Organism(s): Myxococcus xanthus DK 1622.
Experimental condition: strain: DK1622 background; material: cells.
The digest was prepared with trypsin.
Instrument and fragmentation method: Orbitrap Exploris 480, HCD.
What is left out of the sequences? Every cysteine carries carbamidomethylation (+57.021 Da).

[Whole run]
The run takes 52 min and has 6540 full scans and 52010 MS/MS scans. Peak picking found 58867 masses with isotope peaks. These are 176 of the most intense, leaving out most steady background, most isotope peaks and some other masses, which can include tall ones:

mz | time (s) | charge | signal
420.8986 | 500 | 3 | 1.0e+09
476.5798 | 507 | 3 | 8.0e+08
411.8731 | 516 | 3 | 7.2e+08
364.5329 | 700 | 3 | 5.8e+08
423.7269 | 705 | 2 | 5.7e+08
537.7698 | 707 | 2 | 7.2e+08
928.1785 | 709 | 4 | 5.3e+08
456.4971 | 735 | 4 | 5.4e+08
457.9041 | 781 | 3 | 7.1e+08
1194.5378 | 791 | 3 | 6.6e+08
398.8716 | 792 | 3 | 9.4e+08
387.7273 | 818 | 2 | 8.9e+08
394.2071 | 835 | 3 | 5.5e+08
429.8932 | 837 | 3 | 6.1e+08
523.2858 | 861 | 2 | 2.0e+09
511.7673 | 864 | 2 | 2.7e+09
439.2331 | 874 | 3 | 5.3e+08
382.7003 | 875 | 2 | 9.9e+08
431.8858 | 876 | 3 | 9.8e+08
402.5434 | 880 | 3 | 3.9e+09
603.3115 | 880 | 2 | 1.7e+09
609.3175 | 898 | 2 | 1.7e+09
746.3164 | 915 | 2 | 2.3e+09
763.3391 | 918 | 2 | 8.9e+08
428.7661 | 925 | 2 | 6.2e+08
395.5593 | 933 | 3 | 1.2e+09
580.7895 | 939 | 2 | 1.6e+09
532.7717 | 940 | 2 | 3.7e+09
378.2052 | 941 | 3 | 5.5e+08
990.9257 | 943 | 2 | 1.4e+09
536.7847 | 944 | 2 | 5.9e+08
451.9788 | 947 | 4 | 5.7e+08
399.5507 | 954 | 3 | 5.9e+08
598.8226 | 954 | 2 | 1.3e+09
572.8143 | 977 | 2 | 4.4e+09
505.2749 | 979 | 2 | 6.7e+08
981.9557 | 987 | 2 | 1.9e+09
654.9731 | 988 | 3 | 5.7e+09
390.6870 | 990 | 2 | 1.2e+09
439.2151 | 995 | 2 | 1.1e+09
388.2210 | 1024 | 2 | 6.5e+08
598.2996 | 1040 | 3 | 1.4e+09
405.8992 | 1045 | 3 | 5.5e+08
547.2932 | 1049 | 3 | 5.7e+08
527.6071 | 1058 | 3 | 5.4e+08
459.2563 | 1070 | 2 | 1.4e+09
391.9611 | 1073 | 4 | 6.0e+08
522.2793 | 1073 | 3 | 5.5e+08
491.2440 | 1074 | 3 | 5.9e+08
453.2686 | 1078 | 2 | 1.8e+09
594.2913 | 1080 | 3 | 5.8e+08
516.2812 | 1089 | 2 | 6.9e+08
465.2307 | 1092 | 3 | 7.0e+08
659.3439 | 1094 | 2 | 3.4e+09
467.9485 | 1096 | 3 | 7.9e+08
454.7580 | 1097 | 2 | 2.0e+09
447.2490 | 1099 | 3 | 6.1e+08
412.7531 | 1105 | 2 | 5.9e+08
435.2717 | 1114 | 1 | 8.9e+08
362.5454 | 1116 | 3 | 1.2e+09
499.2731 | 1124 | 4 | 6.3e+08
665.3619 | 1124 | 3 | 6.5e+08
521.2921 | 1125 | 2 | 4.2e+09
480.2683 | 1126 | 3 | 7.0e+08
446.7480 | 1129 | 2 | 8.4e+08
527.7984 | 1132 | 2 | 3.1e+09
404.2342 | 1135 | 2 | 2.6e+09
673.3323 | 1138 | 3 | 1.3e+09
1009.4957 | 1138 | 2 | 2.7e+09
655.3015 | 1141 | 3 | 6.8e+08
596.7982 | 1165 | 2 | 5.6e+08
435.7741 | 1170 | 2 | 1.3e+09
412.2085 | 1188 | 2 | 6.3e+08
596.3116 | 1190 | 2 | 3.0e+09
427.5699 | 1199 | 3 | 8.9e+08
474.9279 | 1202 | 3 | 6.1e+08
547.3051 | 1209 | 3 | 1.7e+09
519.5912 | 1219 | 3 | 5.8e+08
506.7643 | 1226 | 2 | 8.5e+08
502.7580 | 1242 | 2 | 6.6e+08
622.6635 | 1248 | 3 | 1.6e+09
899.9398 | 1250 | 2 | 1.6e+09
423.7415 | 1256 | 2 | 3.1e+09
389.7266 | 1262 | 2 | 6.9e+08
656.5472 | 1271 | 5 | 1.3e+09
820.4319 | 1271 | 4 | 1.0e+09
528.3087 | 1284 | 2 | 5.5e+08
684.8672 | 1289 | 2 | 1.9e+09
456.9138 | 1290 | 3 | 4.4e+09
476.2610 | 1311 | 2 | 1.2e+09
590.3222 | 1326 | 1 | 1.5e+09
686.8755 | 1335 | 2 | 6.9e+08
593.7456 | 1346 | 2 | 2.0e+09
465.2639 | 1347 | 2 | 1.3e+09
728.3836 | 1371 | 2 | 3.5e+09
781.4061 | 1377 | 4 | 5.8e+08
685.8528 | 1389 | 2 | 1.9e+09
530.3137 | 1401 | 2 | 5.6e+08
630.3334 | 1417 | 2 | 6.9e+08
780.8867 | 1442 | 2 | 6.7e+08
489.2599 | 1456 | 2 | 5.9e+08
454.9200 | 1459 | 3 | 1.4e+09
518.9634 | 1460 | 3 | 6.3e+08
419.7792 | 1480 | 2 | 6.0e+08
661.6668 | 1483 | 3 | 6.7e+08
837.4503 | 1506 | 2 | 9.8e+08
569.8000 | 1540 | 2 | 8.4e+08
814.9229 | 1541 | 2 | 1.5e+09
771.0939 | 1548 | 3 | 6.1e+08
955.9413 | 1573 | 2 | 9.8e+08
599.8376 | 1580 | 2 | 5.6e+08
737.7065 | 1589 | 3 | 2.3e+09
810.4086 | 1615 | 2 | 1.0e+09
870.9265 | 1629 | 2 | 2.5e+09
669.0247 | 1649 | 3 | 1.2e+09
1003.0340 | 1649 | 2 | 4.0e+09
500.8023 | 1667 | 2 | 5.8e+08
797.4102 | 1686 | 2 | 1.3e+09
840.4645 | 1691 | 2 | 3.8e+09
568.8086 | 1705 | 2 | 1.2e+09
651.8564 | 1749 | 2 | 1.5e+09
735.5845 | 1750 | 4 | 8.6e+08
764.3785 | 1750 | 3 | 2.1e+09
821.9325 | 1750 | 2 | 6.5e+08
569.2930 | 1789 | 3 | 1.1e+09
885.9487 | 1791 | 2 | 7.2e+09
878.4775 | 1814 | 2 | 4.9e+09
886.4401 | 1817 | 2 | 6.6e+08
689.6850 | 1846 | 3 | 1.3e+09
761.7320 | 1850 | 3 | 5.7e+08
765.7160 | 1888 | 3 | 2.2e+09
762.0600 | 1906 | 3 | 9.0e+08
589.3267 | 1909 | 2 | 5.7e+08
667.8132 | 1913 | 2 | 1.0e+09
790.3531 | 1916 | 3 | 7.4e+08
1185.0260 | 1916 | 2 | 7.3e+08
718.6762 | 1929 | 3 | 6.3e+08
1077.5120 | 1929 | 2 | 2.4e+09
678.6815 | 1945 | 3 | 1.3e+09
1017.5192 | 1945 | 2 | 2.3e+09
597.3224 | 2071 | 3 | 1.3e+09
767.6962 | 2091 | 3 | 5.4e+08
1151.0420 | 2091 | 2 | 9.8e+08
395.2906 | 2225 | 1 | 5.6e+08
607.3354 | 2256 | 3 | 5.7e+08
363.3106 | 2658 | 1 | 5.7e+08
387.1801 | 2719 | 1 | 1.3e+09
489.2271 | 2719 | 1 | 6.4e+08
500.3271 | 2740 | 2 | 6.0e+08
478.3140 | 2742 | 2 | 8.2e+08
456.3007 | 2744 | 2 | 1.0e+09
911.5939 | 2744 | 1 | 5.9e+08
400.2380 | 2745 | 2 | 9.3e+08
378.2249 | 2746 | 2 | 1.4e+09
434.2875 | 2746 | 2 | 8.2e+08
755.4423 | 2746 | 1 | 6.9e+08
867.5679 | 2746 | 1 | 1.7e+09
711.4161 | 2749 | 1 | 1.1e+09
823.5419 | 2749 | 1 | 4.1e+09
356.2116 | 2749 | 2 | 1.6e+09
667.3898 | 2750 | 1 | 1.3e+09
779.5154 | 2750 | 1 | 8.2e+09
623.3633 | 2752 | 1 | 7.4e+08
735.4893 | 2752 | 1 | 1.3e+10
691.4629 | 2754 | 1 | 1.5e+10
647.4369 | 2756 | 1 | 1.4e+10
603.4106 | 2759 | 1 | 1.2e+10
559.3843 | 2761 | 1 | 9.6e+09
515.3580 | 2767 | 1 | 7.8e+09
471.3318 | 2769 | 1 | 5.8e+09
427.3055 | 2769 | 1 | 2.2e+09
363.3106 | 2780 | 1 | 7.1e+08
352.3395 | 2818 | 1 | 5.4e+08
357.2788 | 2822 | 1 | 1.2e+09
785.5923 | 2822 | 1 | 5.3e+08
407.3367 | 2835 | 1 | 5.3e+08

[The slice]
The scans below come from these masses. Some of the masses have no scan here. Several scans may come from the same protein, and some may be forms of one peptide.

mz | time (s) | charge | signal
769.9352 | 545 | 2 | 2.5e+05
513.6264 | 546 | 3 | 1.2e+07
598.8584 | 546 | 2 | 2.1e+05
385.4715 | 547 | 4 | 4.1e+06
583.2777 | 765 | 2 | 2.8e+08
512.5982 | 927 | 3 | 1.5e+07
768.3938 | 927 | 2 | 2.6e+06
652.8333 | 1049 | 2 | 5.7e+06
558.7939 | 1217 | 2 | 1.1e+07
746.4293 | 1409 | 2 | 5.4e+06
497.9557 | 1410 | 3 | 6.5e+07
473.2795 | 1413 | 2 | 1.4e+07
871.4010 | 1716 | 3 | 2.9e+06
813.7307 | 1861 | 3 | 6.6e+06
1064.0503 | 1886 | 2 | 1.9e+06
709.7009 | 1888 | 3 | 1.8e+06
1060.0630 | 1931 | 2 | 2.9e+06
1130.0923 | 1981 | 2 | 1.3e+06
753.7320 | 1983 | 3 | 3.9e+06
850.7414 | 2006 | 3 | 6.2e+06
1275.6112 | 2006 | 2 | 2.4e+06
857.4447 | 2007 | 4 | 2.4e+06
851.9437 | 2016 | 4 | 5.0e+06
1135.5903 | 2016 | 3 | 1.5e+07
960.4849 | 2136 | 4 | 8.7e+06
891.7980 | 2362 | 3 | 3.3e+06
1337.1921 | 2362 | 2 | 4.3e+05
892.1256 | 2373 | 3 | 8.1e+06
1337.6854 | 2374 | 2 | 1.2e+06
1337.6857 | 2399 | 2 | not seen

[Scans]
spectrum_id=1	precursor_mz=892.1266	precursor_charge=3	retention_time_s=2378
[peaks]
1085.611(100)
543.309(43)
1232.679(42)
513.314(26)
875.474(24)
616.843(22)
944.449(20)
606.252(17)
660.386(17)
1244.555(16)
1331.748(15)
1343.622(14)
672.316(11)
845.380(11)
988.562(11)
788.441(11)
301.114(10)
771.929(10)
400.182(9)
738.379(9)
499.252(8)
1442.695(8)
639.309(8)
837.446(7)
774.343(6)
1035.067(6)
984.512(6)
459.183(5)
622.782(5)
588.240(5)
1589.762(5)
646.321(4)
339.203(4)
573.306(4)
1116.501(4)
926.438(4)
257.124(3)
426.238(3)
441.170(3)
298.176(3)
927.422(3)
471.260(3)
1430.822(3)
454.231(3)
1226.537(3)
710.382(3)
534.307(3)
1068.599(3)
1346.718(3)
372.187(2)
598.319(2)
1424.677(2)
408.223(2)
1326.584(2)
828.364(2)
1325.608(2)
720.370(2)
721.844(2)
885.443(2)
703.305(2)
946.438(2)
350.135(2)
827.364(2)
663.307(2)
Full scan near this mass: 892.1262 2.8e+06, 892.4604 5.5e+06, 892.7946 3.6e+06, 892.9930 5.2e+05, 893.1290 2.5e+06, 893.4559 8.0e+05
Ion assignments: y(4) = 513.314 | y(5) = 660.386 | y(6) = 788.441 | y(7) = 875.474 | y(8) = 988.562 | y(9) = 1085.611 | y(9)^2+ = 543.309 | y(10) = 1232.679 | y(10)^2+ = 616.843 | y(11) = 1331.748 | y(12) = 1430.822 | y(19)^2+ = 1035.067 | b(3) = 257.124 | b(5) = 459.183 | b(6) = 606.252 | b(7) = 703.305 | b(8) = 774.343 | b(9) = 845.380 | b(10) = 944.449 | b(12) = 1116.501 | b(13) = 1244.555 | b(14) = 1343.622 | b(15) = 1442.695 | b(16) = 1589.762 | y(9)-18^2+ = 534.307 | b(5)-18 = 441.170 | b(6)-18 = 588.240 | b(9)-18 = 827.364 | b(10)-18 = 926.438 | b(10)-17 = 927.422 | b(13)-18 = 1226.537 | b(14)-18 = 1325.608 | b(15)-18 = 1424.677 | int(PLS) = 298.176 | int(N(deam)GQ) = 301.114 | int(PQL) = 339.203 | int(SDF) = 350.135 | int(VN(deam)GQ) = 400.182 | int(PLSQ) = 426.238 | int(PAAVN(deam)) = 454.231 | int(PLSQF) = 573.306
Assignment: AGQSDFPAAVN(deam)GQVVFPLSQFPQLR (confidence 95%)

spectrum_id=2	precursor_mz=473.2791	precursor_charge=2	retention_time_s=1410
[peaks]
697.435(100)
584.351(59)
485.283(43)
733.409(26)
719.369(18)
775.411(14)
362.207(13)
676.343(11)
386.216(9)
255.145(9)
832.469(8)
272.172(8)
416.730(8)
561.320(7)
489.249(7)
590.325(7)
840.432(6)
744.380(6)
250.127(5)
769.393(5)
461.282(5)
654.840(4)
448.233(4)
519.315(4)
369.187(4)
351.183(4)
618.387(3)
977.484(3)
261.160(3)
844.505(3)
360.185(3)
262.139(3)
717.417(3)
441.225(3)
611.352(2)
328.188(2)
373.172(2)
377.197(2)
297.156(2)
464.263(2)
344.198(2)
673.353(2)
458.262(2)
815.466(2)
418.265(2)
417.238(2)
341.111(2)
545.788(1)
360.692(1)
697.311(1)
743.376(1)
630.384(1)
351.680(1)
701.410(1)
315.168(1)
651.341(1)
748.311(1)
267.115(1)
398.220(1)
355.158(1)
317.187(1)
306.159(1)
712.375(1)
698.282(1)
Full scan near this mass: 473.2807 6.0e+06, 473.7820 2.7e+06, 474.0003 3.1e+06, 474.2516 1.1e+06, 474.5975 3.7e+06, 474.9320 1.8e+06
Ion assignments: y(2) = 272.172 | y(3) = 386.216 | y(4) = 485.283 | y(5) = 584.351 | y(6) = 697.435 | y(7) = 844.505 | b(3) = 362.207 | y(2)-17 = 255.145 | y(3)-17 = 369.187 | b(3)-18 = 344.198 | int(FL) = 261.160
Assignment: TFLVVNPR (confidence 99%)

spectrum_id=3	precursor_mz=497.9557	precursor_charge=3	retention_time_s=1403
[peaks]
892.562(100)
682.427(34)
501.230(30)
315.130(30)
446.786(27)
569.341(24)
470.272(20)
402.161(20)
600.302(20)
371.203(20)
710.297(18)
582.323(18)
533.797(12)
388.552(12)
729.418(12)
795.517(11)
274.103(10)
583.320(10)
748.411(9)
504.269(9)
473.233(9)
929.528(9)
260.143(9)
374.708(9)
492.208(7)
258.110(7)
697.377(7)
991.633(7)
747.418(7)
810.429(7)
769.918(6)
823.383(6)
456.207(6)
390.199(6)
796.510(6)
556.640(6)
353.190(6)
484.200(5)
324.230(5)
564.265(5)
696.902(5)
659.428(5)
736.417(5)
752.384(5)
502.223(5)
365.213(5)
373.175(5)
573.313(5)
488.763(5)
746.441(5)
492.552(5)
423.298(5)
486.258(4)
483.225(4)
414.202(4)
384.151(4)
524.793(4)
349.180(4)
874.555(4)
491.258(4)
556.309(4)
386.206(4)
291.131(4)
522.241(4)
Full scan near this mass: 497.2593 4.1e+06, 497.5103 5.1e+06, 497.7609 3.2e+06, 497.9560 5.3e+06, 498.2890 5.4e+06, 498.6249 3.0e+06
Ion assignments: y(3) = 371.203 | y(4) = 470.272 | y(5) = 569.341 | y(6) = 682.427 | y(7) = 795.517 | y(8) = 892.562 | y(8)^2+ = 446.786 | y(9) = 991.633 | y(13)^2+ = 696.902 | b(4) = 373.175 | b(5) = 501.230 | b(6) = 600.302 | b(8) = 810.429 | y(3)-18 = 353.190 | y(8)-18 = 874.555 | b(5)-18 = 483.225 | b(5)-17 = 484.200 | int(EQ) = 258.110 | int(SGE) = 274.103 | int(GEQ) = 315.130 | int(PLL) = 324.230 | int(SGEQ) = 402.161 | int(GEQV) = 414.202 | int(VPLL) = 423.298 | int(PLLVVH) = 659.428
Assignment: VSGEQVPLLVVHSK (confidence 99%)
Looks chimeric with: GMMKFDIPHSLPKEEVK, charge 4, m/z 497.26; its peaks: y(4) = 504.269 | b(6) = 710.297 | y(6) = 729.418 | b(7) = 823.383 | y(8) = 929.528

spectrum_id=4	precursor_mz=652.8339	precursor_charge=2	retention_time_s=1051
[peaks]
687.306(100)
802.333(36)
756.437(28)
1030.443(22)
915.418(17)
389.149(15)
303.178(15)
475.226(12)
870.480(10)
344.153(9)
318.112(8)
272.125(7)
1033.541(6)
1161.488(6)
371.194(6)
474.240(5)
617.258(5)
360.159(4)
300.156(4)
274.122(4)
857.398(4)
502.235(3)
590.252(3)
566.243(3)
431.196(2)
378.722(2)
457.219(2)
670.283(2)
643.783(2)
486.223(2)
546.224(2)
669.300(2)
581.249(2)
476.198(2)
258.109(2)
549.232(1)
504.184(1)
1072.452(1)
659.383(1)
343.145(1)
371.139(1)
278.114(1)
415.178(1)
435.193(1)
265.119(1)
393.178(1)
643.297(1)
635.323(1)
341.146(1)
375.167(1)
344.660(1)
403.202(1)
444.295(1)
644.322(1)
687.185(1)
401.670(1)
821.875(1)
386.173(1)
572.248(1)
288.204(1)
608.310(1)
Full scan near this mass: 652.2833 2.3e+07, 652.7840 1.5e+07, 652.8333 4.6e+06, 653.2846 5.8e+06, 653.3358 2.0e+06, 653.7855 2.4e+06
Ion assignments: y(2) = 288.204 | y(4) = 444.295 | y(6) = 659.383 | y(7) = 756.437 | y(7)^2+ = 378.722 | y(8) = 870.480 | y(9) = 1033.541 | b(3) = 272.125 | b(4) = 435.193 | b(5) = 549.232 | y(11)-18^2+ = 608.310 | precursor-17^2+ = 644.322
Assignment: AAEYNPNTGVLR (confidence 99%)

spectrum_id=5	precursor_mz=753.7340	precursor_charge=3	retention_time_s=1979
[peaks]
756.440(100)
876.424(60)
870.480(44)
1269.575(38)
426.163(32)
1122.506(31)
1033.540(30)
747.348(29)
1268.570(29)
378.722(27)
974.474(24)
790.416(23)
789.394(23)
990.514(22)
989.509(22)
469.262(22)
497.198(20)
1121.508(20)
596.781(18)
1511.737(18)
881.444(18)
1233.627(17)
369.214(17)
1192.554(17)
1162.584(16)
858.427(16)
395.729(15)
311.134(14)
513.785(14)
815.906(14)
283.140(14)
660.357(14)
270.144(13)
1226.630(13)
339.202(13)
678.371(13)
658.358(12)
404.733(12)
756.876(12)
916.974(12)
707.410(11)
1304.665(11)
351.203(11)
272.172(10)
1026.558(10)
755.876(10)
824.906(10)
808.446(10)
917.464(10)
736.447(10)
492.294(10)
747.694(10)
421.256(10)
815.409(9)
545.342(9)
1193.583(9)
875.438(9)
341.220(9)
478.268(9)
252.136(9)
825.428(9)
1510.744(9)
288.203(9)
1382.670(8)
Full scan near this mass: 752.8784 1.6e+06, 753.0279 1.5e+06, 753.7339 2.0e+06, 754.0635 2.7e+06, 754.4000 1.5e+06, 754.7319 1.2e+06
Relative to scan 4, the neutral mass is about 954.53 Da heavier. Recurring here: that scan's y(2), y(7), y(7)^2+, y(8) and y(9). Moved by the same mass: that scan's b(3) to 1226.630 (b(12) here).
Ion assignments: y(2) = 288.203 | y(5) = 545.342 | y(7) = 756.440 | y(7)^2+ = 378.722 | y(8) = 870.480 | y(9) = 1033.540 | y(10) = 1162.584 | y(11) = 1233.627 | y(12) = 1304.665 | b(3) = 270.144 | b(4) = 369.214 | b(7) = 707.410 | b(8) = 808.446 | b(10) = 1026.558 | b(12) = 1226.630 | b(3)-18 = 252.136 | b(4)-18 = 351.203 | a(4) = 341.220 | int(PLQ) = 339.202 | int(PLQTFA) = 658.358
Assignment: PATVPLQTFAAEYNPNTGVLR (confidence 99%)

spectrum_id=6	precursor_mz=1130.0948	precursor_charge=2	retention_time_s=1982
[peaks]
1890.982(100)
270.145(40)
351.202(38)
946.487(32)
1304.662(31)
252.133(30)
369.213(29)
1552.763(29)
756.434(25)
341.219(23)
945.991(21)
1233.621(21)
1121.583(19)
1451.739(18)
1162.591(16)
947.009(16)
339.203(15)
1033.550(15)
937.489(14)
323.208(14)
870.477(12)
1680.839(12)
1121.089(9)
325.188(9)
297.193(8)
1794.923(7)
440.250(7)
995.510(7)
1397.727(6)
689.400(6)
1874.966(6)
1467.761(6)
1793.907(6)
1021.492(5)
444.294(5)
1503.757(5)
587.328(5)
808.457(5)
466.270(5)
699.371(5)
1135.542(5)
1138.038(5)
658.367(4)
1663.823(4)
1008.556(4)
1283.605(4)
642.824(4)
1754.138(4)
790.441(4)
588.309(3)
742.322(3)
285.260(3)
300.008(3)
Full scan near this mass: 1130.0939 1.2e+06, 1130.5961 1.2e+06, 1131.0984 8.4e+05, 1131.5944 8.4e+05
The same neutral mass as scan 5, in a different charge state and at about the same time. Shared peaks include that scan's b(4), b(8), y(7), y(8), y(9), y(10), y(11) and y(12).
Ion assignments: y(4) = 444.294 | y(7) = 756.434 | y(8) = 870.477 | y(9) = 1033.550 | y(10) = 1162.591 | y(11) = 1233.621 | y(12) = 1304.662 | y(13) = 1451.739 | y(14) = 1552.763 | y(15) = 1680.839 | y(16) = 1793.907 | y(17) = 1890.982 | y(17)^2+ = 945.991 | y(18)^2+ = 995.510 | b(3) = 270.145 | b(4) = 369.213 | b(5) = 466.270 | b(8) = 808.457 | b(14) = 1503.757 | y(15)-17 = 1663.823 | y(17)-17^2+ = 937.489 | b(3)-18 = 252.133 | b(4)-18 = 351.202 | b(7)-18 = 689.400 | b(8)-18 = 790.441 | b(10)-18 = 1008.556 | a(4) = 341.219 | precursor-18^2+ = 1121.089 | precursor-17^2+ = 1121.583 | int(PLQ) = 339.203 | int(PLQT) = 440.250 | y(17)^2+ M+1 = 946.487 | y(16) M+1 = 1794.923
Assignment: PATVPLQTFAAEYNPNTGVLR (confidence 99%)

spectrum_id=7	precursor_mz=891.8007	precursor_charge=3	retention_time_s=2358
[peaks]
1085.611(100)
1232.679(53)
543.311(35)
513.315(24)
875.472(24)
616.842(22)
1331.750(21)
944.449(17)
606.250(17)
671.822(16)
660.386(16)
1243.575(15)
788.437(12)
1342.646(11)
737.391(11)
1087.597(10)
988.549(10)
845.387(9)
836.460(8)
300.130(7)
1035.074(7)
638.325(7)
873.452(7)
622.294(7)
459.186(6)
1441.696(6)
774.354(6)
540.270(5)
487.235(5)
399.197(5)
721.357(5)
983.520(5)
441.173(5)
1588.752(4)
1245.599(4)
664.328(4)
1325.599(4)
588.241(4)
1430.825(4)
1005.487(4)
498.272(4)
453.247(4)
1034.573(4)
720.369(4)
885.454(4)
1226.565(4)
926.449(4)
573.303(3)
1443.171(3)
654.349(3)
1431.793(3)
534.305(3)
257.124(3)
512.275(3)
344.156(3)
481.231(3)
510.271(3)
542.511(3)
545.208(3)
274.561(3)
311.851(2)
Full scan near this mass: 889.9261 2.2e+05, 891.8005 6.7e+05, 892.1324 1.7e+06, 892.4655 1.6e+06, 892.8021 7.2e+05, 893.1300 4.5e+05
Compared with scan 1, the neutral mass is about 0.98 Da lighter. Shared peaks include scan 1's y(7), y(8), y(9), y(9)^2+, y(10), y(10)^2+, y(11) and y(12). Moved by the same mass, divided by the ion's charge: scan 1's b(13) to 1243.575, b(14) to 1342.646, b(15) to 1441.696, b(16) to 1588.752, y(19)^2+ to 1034.573.
Ion assignments: y(4) = 513.315 | y(5) = 660.386 | y(6) = 788.437 | y(7) = 875.472 | y(8) = 988.549 | y(9) = 1085.611 | y(9)^2+ = 543.311 | y(10) = 1232.679 | y(10)^2+ = 616.842 | y(11) = 1331.750 | y(12) = 1430.825 | y(19)^2+ = 1034.573 | b(3) = 257.124 | b(4) = 344.156 | b(5) = 459.186 | b(6) = 606.250 | b(8) = 774.354 | b(9) = 845.387 | b(10) = 944.449 | b(13) = 1243.575 | b(14) = 1342.646 | b(15) = 1441.696 | b(16) = 1588.752 | y(9)-18^2+ = 534.305 | b(5)-18 = 441.173 | b(6)-18 = 588.241 | b(10)-18 = 926.449 | b(13)-17 = 1226.565 | b(14)-17 = 1325.599 | int(NGQ) = 300.130 | int(VNGQ) = 399.197 | int(PAAVN) = 453.247 | int(PAAVNG) = 510.271 | int(PLSQF) = 573.303 | y(19)^2+ M+1 = 1035.074
Assignment: AGQSDFPAAVNGQVVFPLSQFPQLR (confidence 99%)

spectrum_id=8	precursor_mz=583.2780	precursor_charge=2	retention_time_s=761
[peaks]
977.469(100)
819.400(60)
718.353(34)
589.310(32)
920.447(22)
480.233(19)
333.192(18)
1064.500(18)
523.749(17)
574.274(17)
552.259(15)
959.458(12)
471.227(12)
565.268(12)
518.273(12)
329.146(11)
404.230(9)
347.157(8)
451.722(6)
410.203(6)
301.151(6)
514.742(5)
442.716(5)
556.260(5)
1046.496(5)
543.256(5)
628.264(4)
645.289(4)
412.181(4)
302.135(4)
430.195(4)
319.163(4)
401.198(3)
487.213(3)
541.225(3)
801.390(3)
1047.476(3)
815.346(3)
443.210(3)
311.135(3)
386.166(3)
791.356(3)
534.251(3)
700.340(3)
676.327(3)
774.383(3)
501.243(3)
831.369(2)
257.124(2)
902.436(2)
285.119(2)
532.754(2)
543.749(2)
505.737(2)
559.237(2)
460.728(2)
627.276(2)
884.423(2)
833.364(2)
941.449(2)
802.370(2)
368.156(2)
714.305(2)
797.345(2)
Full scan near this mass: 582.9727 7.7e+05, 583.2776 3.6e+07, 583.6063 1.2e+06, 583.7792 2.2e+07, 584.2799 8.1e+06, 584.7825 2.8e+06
Ion assignments: y(7) = 819.400 | y(7)^2+ = 410.203 | y(8) = 920.447 | y(8)^2+ = 460.728 | b(4) = 347.157 | y(7)-18 = 801.390 | y(7)-17 = 802.370 | y(7)-18^2+ = 401.198 | y(8)-18 = 902.436 | y(8)-18^2+ = 451.722 | b(4)-18 = 329.146 | a(4) = 319.163 | precursor-18^2+ = 574.274
Assignment: SGTTEPFDVGR (confidence 35%) or something else (confidence 65%)

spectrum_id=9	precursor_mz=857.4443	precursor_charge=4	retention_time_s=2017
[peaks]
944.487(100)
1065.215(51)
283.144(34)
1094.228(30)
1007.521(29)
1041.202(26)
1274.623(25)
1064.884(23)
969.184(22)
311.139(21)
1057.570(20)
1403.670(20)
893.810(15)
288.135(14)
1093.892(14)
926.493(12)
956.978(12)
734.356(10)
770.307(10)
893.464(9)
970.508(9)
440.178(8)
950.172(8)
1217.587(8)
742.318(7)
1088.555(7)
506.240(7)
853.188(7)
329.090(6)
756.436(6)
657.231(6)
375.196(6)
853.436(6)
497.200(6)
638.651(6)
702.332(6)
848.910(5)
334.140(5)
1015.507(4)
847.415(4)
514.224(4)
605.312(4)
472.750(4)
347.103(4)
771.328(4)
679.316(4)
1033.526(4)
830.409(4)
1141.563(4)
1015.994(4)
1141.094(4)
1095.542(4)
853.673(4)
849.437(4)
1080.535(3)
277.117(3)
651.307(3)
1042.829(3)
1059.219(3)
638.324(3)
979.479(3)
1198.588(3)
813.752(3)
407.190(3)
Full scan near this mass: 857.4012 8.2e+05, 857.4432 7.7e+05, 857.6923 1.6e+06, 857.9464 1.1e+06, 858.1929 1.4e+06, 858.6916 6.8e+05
Ion assignments: y(7) = 756.436 | y(17)^2+ = 956.978 | y(24)^3+ = 893.464 | y(25)^3+ = 926.493 | y(26)^3+ = 950.172 | y(27)^3+ = 969.184 | y(28)^3+ = 1007.521 | y(29)^3+ = 1041.202 | y(30)^3+ = 1064.884 | y(31)^3+ = 1093.892 | b(4) = 407.190 | b(3)-18 = 288.135 | precursor-17^4+ = 853.188 | precursor-17^4+ M+1 = 853.436 | y(30)^3+ M+1 = 1065.215 | y(31)^3+ M+1 = 1094.228
Assignment: FSATDGAVLQRPATVPLQTFAAEYNPNTGVLR and a sodium ion in place of a proton (+21.982 Da), position not fixed by the fragments (confidence 40%) or something else (confidence 60%)

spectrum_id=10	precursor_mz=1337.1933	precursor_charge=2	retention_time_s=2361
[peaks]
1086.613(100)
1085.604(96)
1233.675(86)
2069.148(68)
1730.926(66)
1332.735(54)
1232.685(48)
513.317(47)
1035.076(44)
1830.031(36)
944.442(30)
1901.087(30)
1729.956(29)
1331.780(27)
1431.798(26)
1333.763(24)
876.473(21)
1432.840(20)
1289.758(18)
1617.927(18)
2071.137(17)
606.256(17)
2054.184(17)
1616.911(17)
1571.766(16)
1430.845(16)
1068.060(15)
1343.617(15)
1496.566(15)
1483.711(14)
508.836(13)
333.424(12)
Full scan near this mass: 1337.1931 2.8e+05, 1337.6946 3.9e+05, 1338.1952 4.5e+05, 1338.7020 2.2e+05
The same neutral mass as scan 7, at another charge and at about the same time. Shared peaks include that scan's b(6), b(10), y(4), y(9), y(10) and y(12).
Ion assignments: y(4) = 513.317 | y(9) = 1085.604 | y(10) = 1232.685 | y(11) = 1331.780 | y(12) = 1430.845 | y(15) = 1729.956 | b(6) = 606.256 | b(10) = 944.442 | b(16)-17 = 1571.766 | y(9) M+1 = 1086.613
Assignment: AGQSDFPAAVNGQVVFPLSQFPQLR (confidence 60%) or something else (confidence 40%)

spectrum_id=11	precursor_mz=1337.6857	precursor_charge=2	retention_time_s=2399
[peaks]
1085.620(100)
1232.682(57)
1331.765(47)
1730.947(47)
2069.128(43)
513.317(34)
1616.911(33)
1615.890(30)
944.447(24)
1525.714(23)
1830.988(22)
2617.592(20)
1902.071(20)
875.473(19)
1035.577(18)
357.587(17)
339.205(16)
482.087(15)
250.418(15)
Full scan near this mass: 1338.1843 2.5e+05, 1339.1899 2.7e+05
The same neutral mass as scan 1, in a different charge state and at about the same time. Recurring here: that scan's b(10), y(4), y(7), y(9), y(10) and y(11).
Ion assignments: y(4) = 513.317 | y(7) = 875.473 | y(9) = 1085.620 | y(10) = 1232.682 | y(11) = 1331.765 | y(14) = 1615.890 | y(15) = 1730.947 | y(19) = 2069.128 | b(10) = 944.447 | int(PQL) = 339.205
Assignment: AGQSDFPAAVN(deam)GQVVFPLSQFPQLR (confidence 90%)

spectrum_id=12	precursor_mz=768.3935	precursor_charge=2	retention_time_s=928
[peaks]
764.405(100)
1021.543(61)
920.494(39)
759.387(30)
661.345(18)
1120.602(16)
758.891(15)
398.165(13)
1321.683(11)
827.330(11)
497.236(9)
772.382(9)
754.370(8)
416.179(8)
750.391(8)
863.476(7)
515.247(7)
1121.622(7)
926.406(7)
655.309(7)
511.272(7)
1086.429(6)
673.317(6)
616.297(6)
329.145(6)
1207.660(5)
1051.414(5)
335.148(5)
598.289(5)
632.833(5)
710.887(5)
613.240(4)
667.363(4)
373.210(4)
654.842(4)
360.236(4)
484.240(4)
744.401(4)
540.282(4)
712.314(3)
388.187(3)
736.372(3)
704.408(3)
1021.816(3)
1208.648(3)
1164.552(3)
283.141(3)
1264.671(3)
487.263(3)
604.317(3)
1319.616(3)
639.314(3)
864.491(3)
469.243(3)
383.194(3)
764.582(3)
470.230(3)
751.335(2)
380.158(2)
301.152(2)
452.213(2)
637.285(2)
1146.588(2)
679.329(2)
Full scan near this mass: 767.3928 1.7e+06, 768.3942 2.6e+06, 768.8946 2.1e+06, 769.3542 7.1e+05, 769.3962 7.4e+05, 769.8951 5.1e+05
Ion assignments: y(3) = 360.236 | y(6) = 667.363 | y(7) = 764.405 | y(8) = 863.476 | y(9) = 920.494 | y(10) = 1021.543 | y(10)^2+ = 511.272 | y(11) = 1120.602 | y(12) = 1207.660 | y(12)^2+ = 604.317 | y(13) = 1264.671 | y(13)^2+ = 632.833 | y(14) = 1321.683 | y(14)^2+ = 661.345 | y(15)^2+ = 710.887 | b(4) = 329.145 | b(5) = 416.179 | b(6) = 515.247 | b(7) = 616.297 | b(8) = 673.317 | b(9) = 772.382 | b(5)-18 = 398.165 | b(6)-18 = 497.236 | b(7)-18 = 598.289 | b(8)-18 = 655.309 | b(9)-18 = 754.370 | a(4) = 301.152 | precursor-18^2+ = 759.387
Assignment: DVGGSVTGVPSGYGKR (confidence 99%)

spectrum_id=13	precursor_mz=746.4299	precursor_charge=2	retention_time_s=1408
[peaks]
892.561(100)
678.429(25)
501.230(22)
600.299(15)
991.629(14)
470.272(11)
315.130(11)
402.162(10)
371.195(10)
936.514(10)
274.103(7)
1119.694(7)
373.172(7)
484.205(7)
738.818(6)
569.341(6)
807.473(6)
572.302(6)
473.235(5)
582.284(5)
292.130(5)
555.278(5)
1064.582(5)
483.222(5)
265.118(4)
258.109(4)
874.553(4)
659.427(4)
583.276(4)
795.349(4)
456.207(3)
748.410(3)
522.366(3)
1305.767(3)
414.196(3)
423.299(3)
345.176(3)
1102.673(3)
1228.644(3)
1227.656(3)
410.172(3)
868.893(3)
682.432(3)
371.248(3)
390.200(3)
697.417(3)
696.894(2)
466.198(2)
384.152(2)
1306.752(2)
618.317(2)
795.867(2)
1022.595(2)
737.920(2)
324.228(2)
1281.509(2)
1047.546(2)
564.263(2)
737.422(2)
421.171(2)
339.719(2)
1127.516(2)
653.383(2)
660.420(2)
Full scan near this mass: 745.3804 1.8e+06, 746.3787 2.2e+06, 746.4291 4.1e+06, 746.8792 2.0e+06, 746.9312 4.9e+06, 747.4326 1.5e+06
The same neutral mass as scan 3, in a different charge state and at about the same time. Recurring here: scan 3's b(5), b(6), y(4), y(5), y(6), y(8), y(9) and y(13)^2+.
Ion assignments: y(4) = 470.272 | y(5) = 569.341 | y(6) = 682.432 | y(8) = 892.561 | y(9) = 991.629 | y(10) = 1119.694 | y(12)^2+ = 653.383 | y(13)^2+ = 696.894 | b(4) = 373.172 | b(5) = 501.230 | b(6) = 600.299 | b(10) = 1022.595 | y(8)-18 = 874.553 | b(5)-18 = 483.222 | b(5)-17 = 484.205 | b(6)-18 = 582.284 | b(6)-17 = 583.276 | a(4) = 345.176 | a(5) = 473.235 | a(6) = 572.302 | precursor-18^2+ = 737.422 | precursor-17^2+ = 737.920 | int(EQ) = 258.109 | int(SGE) = 274.103 | int(GEQ) = 315.130 | int(PLL) = 324.228 | int(SGEQ) = 402.162 | int(GEQV) = 414.196 | int(VPLL) = 423.299 | int(PLLVV) = 522.366 | int(PLLVVH) = 659.427
Assignment: VSGEQVPLLVVHSK (confidence 99%)

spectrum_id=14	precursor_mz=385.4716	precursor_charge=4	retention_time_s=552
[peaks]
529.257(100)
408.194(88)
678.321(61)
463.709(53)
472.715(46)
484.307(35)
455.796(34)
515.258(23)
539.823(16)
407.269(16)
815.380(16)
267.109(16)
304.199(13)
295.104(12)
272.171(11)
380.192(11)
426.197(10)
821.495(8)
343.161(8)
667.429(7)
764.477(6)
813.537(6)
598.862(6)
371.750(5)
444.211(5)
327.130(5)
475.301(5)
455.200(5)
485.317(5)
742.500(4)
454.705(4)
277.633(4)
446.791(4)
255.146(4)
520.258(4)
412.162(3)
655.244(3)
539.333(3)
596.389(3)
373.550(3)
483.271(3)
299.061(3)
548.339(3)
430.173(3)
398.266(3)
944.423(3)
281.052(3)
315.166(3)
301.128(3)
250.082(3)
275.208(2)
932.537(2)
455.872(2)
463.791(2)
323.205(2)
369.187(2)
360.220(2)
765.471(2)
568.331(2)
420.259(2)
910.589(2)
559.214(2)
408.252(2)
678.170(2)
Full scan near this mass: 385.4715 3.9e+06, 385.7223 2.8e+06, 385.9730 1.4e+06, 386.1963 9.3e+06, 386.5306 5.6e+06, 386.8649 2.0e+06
Ion assignments: y(2) = 275.208 | y(6) = 742.500 | y(6)^2+ = 371.750 | y(7) = 813.537 | y(7)^2+ = 407.269 | y(8) = 910.589 | y(8)^2+ = 455.796 | y(8)^3+ = 304.199 | y(9)^2+ = 484.307 | y(9)^3+ = 323.205 | y(10)^2+ = 548.339 | y(11)^2+ = 598.862 | b(4) = 343.161 | b(5) = 444.211 | y(7)-18^2+ = 398.266 | y(8)-18^2+ = 446.791 | y(9)-18^2+ = 475.301 | y(10)-18^2+ = 539.333 | y(10)-17^2+ = 539.823 | b(5)-18 = 426.197 | a(4) = 315.166
Assignment: DGAVTQGPATRPLKK (confidence 99%)
Looks chimeric with: VIEHYENPR, charge 3, m/z 386.20; its peaks: y(2) = 272.171 | y(4) = 515.258 | y(5) = 678.321 | y(6) = 815.380 | y(7) = 944.423

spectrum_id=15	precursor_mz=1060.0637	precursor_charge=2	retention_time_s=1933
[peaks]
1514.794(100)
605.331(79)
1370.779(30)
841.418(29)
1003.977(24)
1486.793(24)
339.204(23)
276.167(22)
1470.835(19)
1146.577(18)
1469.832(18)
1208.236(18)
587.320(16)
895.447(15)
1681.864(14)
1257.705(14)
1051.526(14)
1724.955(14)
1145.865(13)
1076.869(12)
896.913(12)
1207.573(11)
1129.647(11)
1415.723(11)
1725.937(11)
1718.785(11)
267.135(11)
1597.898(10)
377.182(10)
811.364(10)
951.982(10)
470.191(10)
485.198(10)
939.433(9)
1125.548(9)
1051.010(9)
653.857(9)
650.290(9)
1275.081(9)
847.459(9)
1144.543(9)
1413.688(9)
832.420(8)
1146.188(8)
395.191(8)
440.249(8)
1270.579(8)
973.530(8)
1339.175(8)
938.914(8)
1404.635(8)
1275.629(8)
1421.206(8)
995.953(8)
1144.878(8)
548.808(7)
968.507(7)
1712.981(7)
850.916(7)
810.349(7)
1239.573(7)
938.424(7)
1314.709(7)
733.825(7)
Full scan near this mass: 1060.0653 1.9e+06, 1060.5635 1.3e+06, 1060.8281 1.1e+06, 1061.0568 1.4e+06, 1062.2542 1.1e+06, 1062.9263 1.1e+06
Ion assignments: y(2) = 267.135 | y(3) = 395.191 | y(5) = 605.331 | y(9) = 973.530 | y(10) = 1129.647 | y(11) = 1257.705 | y(12) = 1370.779 | y(13) = 1469.832 | y(15) = 1597.898 | b(7) = 650.290 | b(11) = 1146.577 | b(14) = 1415.723 | b(15) = 1514.794 | b(17) = 1724.955 | y(3)-18 = 377.182 | y(5)-18 = 587.320 | b(19)-18^2+ = 968.507 | a(15) = 1486.793 | int(PLQ) = 339.204 | int(PLQT) = 440.249 | y(13) M+1 = 1470.835
Assignment: FSATDGAVLQRPATVPLQTF (confidence 99%)

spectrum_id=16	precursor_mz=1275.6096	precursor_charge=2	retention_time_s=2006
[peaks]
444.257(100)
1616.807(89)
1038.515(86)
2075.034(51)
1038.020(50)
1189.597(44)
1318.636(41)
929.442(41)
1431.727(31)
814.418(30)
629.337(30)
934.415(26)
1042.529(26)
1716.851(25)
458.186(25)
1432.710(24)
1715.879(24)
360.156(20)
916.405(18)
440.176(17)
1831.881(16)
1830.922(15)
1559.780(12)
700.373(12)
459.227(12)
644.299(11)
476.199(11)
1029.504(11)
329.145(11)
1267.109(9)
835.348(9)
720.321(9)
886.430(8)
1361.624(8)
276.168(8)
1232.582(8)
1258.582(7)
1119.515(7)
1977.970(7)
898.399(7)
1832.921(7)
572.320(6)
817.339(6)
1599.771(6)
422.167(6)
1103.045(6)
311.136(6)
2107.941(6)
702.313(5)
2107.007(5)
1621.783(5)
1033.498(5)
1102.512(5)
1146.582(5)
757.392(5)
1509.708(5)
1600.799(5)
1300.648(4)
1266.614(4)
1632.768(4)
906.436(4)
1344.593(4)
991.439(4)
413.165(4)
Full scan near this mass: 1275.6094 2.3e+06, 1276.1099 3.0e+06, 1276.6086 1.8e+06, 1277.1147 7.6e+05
Ion assignments: y(2) = 276.168 | y(4) = 444.257 | y(5) = 572.320 | y(6) = 629.337 | y(7) = 700.373 | y(8) = 814.418 | y(9) = 929.442 | y(10) = 1042.529 | y(11) = 1189.597 | y(12) = 1318.636 | y(13) = 1431.727 | y(14) = 1559.780 | y(15) = 1616.807 | y(16) = 1715.879 | y(17) = 1830.922 | y(18) = 1977.970 | y(19) = 2075.034 | y(19)^2+ = 1038.020 | b(5) = 476.199 | b(7) = 720.321 | b(8) = 835.348 | b(9) = 934.415 | b(10) = 991.439 | b(12) = 1232.582 | b(13) = 1361.624 | b(15) = 1621.783 | y(15)-17 = 1599.771 | y(19)-17^2+ = 1029.504 | b(4)-18 = 329.145 | b(5)-18 = 458.186 | b(7)-18 = 702.313 | b(8)-18 = 817.339 | b(9)-18 = 916.405 | b(13)-17 = 1344.593 | precursor-18^2+ = 1266.614 | precursor-17^2+ = 1267.109 | int(PFD) = 360.156 | int(PFDV) = 459.227 | y(19)^2+ M+1 = 1038.515
Assignment: SGTTEPFDVGQLEFIDNAGQPATR (confidence 99%)

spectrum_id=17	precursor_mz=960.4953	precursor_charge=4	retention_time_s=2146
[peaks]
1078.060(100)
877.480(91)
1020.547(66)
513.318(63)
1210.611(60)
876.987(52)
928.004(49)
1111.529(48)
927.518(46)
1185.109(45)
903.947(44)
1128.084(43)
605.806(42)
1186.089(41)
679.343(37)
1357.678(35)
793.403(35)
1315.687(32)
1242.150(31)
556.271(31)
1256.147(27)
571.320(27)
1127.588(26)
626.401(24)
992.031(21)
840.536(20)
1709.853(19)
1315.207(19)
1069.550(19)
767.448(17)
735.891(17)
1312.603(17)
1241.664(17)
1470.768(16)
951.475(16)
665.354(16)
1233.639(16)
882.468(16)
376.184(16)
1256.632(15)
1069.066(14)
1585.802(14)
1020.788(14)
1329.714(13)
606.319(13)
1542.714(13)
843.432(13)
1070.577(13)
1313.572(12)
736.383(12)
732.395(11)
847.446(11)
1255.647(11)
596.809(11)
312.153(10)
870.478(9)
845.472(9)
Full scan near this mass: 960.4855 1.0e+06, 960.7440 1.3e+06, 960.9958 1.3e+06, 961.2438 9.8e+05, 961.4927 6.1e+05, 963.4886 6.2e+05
Ion assignments: y(5) = 513.318 | y(6) = 626.401 | y(8) = 840.536 | y(12) = 1329.714 | y(12)^2+ = 665.354 | y(16)^2+ = 876.987 | y(17)^2+ = 927.518 | y(18)^2+ = 992.031 | y(19)^2+ = 1020.547 | y(20)^2+ = 1078.060 | y(21)^2+ = 1127.588 | y(22)^2+ = 1185.109 | y(23)^2+ = 1241.664 | y(24)^2+ = 1315.207 | b(5) = 571.320 | b(7) = 767.448 | b(8) = 882.468 | b(11) = 1111.529 | b(11)^2+ = 556.271 | b(12) = 1210.611 | b(12)^2+ = 605.806 | b(13) = 1357.678 | b(13)^2+ = 679.343 | b(14) = 1470.768 | b(14)^2+ = 735.891 | b(15) = 1585.802 | b(15)^2+ = 793.403 | b(24)^2+ = 1255.647 | y(20)-18^2+ = 1069.066 | y(20)-17^2+ = 1069.550 | b(12)-18^2+ = 596.809 | y(21)^2+ M+1 = 1128.084 | b(24)^2+ M+1 = 1256.147
Assignment: TLRAEPVDGGDVFLDVDGETPGRLPCTMTLLPGAIR (confidence 90%)

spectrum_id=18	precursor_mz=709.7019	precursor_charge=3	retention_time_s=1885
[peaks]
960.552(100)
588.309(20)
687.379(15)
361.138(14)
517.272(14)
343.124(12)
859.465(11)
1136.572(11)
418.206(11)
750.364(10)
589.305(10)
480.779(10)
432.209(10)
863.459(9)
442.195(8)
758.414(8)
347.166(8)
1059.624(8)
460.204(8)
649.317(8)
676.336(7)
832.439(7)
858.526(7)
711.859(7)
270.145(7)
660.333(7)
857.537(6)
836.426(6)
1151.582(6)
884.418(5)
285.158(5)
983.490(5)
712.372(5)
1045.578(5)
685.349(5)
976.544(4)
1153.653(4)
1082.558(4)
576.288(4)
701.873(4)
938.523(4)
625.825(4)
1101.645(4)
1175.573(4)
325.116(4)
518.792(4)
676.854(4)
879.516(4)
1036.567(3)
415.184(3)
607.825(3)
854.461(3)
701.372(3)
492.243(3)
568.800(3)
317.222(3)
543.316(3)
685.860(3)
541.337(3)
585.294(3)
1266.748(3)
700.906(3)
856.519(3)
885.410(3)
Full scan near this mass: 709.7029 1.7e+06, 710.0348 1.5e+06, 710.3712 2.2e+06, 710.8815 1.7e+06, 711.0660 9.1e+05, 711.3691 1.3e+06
Ion assignments: y(3) = 347.166 | y(4) = 418.206 | y(5) = 517.272 | y(6) = 588.309 | y(7) = 687.379 | y(8) = 758.414 | y(9) = 859.465 | y(11) = 1045.578
Assignment: LSVDGGPEEVVSVTAVAVAN(deam)GR (confidence 85%) or something else (confidence 15%)

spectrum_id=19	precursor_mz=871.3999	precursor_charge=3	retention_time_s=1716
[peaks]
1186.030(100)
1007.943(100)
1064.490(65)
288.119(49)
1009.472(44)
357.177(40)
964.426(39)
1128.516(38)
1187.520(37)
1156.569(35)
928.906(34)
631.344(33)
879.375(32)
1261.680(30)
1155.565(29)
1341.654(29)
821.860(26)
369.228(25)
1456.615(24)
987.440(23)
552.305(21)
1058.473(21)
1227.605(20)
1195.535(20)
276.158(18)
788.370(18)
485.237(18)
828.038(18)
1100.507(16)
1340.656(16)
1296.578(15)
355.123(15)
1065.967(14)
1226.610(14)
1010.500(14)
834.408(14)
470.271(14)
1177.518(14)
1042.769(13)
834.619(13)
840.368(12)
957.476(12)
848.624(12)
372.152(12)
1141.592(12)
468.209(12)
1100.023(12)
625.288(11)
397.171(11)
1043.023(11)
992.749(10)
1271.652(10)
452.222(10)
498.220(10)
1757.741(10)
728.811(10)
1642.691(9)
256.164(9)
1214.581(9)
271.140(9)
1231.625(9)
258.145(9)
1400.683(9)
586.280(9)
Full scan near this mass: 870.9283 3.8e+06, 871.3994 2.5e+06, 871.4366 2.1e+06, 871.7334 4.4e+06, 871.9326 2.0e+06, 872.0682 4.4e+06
Ion assignments: y(3) = 452.222 | y(6) = 840.368 | y(7) = 987.440 | y(8) = 1058.473 | y(9) = 1195.535 | y(10) = 1296.578 | y(11) = 1456.615 | y(11)^2+ = 728.811 | y(13)^2+ = 821.860 | y(14) = 1757.741 | y(14)^2+ = 879.375 | y(15)^2+ = 928.906 | y(16)^2+ = 964.426 | y(17)^2+ = 1007.943 | y(18)^2+ = 1064.490 | y(20)^2+ = 1128.516 | y(21)^2+ = 1186.030 | b(3) = 357.177 | b(5) = 485.237 | y(9)-18 = 1177.518 | b(4)-17 = 397.171 | b(5)-17 = 468.209 | int(SAV) = 258.145 | int(QDGA) = 372.152
Assignment: LQDGALSAVDSVCTHAFCEVNYR (confidence 99%)
Looks chimeric with: SEALNAFGNDAVYIEK, charge 2, m/z 870.92; its peaks: y(2) = 276.158 | b(3) = 288.119 | y(4) = 552.305 | y(10) = 1155.565 | y(11) = 1226.610 | y(12) = 1340.656

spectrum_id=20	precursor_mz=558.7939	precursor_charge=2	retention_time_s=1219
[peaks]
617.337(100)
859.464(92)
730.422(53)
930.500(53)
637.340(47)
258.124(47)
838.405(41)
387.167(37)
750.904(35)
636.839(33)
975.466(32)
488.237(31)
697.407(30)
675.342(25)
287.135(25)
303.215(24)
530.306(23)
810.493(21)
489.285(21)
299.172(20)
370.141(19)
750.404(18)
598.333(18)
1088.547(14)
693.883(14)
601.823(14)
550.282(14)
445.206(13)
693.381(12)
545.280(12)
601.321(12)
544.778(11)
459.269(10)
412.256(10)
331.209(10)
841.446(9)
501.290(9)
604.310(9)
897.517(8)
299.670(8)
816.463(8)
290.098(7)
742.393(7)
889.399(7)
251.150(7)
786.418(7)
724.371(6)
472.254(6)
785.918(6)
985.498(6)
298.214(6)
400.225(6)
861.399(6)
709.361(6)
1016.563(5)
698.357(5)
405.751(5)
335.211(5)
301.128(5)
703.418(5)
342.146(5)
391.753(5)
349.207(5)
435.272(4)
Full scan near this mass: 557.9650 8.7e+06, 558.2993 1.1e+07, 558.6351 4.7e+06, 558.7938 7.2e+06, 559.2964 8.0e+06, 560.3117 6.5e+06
Ion assignments: y(3) = 331.209 | y(4) = 459.269 | y(5) = 530.306 | y(6) = 617.337 | y(7) = 730.422 | y(8) = 859.464 | y(9) = 930.500 | b(2) = 258.124 | b(3) = 387.167 | y(8)-18 = 841.446 | precursor-17^2+ = 550.282 | int(AQV) = 299.172
Assignment: WAEISAQVGR (confidence 99%)
Looks chimeric with: TANIALLHYADGEKR, charge 3, m/z 557.97; its peaks: b(3) = 287.135 | y(2) = 303.215 | y(6) = 675.342 | y(7) = 838.405 | y(8) = 975.466 | y(9) = 1088.547

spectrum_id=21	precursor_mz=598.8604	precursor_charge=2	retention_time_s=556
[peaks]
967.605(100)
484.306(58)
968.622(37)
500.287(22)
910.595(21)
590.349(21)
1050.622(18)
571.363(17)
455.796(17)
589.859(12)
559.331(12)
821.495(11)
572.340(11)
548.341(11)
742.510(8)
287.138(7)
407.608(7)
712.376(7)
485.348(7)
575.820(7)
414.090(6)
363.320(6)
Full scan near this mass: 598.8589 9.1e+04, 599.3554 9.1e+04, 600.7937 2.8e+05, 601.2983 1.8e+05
Compared with scan 14, the neutral mass is about 342.15 Da lighter. The two peak together, so the shorter may have broken off the longer in the ion source. Shared peaks include that scan's y(6), y(8), y(8)^2+, y(9)^2+ and y(10)^2+.
Ion assignments: y(4) = 485.348 | y(6) = 742.510 | y(8) = 910.595 | y(8)^2+ = 455.796 | y(9) = 967.605 | y(9)^2+ = 484.306 | y(10)^2+ = 548.341 | b(3) = 287.138 | b(7) = 712.376 | b(10) = 1050.622 | precursor-18^2+ = 589.859 | precursor-17^2+ = 590.349
Assignment: TQGPATRPLKK (confidence 99%)

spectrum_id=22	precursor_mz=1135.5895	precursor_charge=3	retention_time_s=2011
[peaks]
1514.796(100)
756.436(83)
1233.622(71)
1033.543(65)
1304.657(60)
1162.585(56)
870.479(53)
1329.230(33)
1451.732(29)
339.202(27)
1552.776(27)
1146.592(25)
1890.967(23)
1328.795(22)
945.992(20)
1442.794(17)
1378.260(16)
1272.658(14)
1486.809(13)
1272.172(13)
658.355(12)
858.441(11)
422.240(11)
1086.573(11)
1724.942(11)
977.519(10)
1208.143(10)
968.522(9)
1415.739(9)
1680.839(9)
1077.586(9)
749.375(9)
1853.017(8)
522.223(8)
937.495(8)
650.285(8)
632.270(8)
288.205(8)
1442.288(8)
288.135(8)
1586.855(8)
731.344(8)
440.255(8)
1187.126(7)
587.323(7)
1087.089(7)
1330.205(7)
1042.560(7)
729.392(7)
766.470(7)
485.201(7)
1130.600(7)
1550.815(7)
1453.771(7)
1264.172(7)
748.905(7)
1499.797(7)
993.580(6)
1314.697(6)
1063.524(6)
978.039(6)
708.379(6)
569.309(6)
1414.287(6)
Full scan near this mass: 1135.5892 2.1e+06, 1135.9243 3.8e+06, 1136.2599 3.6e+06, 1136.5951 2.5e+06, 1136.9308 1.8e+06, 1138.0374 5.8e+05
Against scan 5, this peptide measures about 1145.57 Da heavier. The peaks in common include scan 5's y(2), y(7), y(8), y(9), y(10), y(11) and y(12). Shifted by that mass: that scan's b(3) to 1415.739 (b(14) here), b(4) to 1514.796 (b(15) here).
Ion assignments: y(2) = 288.205 | y(7) = 756.436 | y(8) = 870.479 | y(9) = 1033.543 | y(10) = 1162.585 | y(11) = 1233.622 | y(12) = 1304.657 | y(13) = 1451.732 | y(14) = 1552.776 | y(15) = 1680.839 | y(17) = 1890.967 | y(17)^2+ = 945.992 | y(22)^2+ = 1208.143 | y(23)^2+ = 1272.172 | y(25)^2+ = 1378.260 | y(27)^2+ = 1442.288 | y(28)^2+ = 1499.797 | b(5) = 522.223 | b(7) = 650.285 | b(11) = 1146.592 | b(13) = 1314.697 | b(14) = 1415.739 | b(14)^2+ = 708.379 | b(15) = 1514.796 | b(17) = 1724.942 | b(18) = 1853.017 | b(19)^2+ = 977.519 | b(21)^2+ = 1086.573 | b(3)-18 = 288.135 | b(7)-18 = 632.270 | b(8)-18 = 731.344 | b(15)-18^2+ = 748.905 | b(19)-18^2+ = 968.522 | b(20)-17^2+ = 1042.560 | b(21)-18^2+ = 1077.586 | a(15) = 1486.809 | int(PLQ) = 339.202 | int(PLQTF) = 587.323 | int(PLQTFA) = 658.355 | y(27)^2+ M+1 = 1442.794
Assignment: FSATDGAVLQRPATVPLQTFAAEYNPNTGVLR (confidence 99%)

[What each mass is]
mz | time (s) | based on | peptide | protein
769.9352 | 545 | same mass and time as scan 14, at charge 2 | DGAVTQGPATRPLKK | Iron-sulfur cluster-binding protein, Rieske family (Q1CVT5)
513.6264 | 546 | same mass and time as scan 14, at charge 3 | DGAVTQGPATRPLKK | Iron-sulfur cluster-binding protein, Rieske family (Q1CVT5)
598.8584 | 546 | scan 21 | TQGPATRPLKK | Iron-sulfur cluster-binding protein, Rieske family (Q1CVT5)
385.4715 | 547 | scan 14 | DGAVTQGPATRPLKK | Iron-sulfur cluster-binding protein, Rieske family (Q1CVT5)
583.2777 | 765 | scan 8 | SGTTEPFDVGR (only a guess) | a variant or close relative of DAGKc domain-containing protein (Q1D3C4), if the peptide is right
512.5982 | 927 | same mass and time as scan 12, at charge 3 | DVGGSVTGVPSGYGKR | Iron-sulfur cluster-binding protein, Rieske family (Q1CVT5)
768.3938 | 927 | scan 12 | DVGGSVTGVPSGYGKR | Iron-sulfur cluster-binding protein, Rieske family (Q1CVT5)
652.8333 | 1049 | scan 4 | AAEYNPNTGVLR | Iron-sulfur cluster-binding protein, Rieske family (Q1CVT5)
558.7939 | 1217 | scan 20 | WAEISAQVGR | DAGKc domain-containing protein (Q1D3C4)
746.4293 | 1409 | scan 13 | VSGEQVPLLVVHSK | Iron-sulfur cluster-binding protein, Rieske family (Q1CVT5)
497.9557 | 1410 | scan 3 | VSGEQVPLLVVHSK | Iron-sulfur cluster-binding protein, Rieske family (Q1CVT5)
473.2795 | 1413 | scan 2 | TFLVVNPR | DAGKc domain-containing protein (Q1D3C4)
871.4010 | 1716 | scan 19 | LQDGALSAVDSVCTHAFCEVNYR | Iron-sulfur cluster-binding protein, Rieske family (Q1CVT5)
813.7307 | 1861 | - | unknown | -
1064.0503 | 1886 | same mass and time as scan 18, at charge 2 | LSVDGGPEEVVSVTAVAVAN(deam)GR | DAGKc domain-containing protein (Q1D3C4)
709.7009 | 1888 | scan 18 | LSVDGGPEEVVSVTAVAVAN(deam)GR | DAGKc domain-containing protein (Q1D3C4)
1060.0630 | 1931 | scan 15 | FSATDGAVLQRPATVPLQTF | Iron-sulfur cluster-binding protein, Rieske family (Q1CVT5)
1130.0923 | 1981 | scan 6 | PATVPLQTFAAEYNPNTGVLR | Iron-sulfur cluster-binding protein, Rieske family (Q1CVT5)
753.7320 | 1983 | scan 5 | PATVPLQTFAAEYNPNTGVLR | Iron-sulfur cluster-binding protein, Rieske family (Q1CVT5)
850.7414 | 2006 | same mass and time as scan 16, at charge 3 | SGTTEPFDVGQLEFIDNAGQPATR | DAGKc domain-containing protein (Q1D3C4)
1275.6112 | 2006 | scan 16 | SGTTEPFDVGQLEFIDNAGQPATR | DAGKc domain-containing protein (Q1D3C4)
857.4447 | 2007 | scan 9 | FSATDGAVLQRPATVPLQTFAAEYNPNTGVLR, carrying a sodium ion in place of a proton (+21.982 Da) at an undetermined site (only a guess) | Iron-sulfur cluster-binding protein, Rieske family (Q1CVT5), if the peptide is right
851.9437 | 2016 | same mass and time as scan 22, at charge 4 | FSATDGAVLQRPATVPLQTFAAEYNPNTGVLR | Iron-sulfur cluster-binding protein, Rieske family (Q1CVT5)
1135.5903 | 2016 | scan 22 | FSATDGAVLQRPATVPLQTFAAEYNPNTGVLR | Iron-sulfur cluster-binding protein, Rieske family (Q1CVT5)
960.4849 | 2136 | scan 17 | TLRAEPVDGGDVFLDVDGETPGRLPCTMTLLPGAIR | DAGKc domain-containing protein (Q1D3C4)
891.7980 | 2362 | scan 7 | AGQSDFPAAVNGQVVFPLSQFPQLR | Iron-sulfur cluster-binding protein, Rieske family (Q1CVT5)
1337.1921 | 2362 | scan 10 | AGQSDFPAAVNGQVVFPLSQFPQLR (uncertain) | Iron-sulfur cluster-binding protein, Rieske family (Q1CVT5), if the peptide is right
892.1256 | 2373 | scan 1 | AGQSDFPAAVN(deam)GQVVFPLSQFPQLR | Iron-sulfur cluster-binding protein, Rieske family (Q1CVT5)
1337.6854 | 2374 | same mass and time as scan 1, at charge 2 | AGQSDFPAAVN(deam)GQVVFPLSQFPQLR | Iron-sulfur cluster-binding protein, Rieske family (Q1CVT5)
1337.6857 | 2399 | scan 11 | AGQSDFPAAVN(deam)GQVVFPLSQFPQLR | Iron-sulfur cluster-binding protein, Rieske family (Q1CVT5)

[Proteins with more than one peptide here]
- Scans 1, 3, 4, 5, 6, 7, 11, 12, 13, 14, 15, 19, 21 and 22: 10 peptides of Iron-sulfur cluster-binding protein, Rieske family (MXAN_7381, Q1CVT5). These scans cover residues 69-82, 120-151, 156-196, 202-224 and 242-256 of its 272 residues. Scans 9 and 10 may belong here too.
- Scans 2, 16, 17, 18 and 20: 5 peptides of DAGKc domain-containing protein (MXAN_4683, Q1D3C4). These scans cover residues 3-10, 20-29, 119-142, 191-212 and 269-304 of its 308 residues. Scan 8 may belong here too.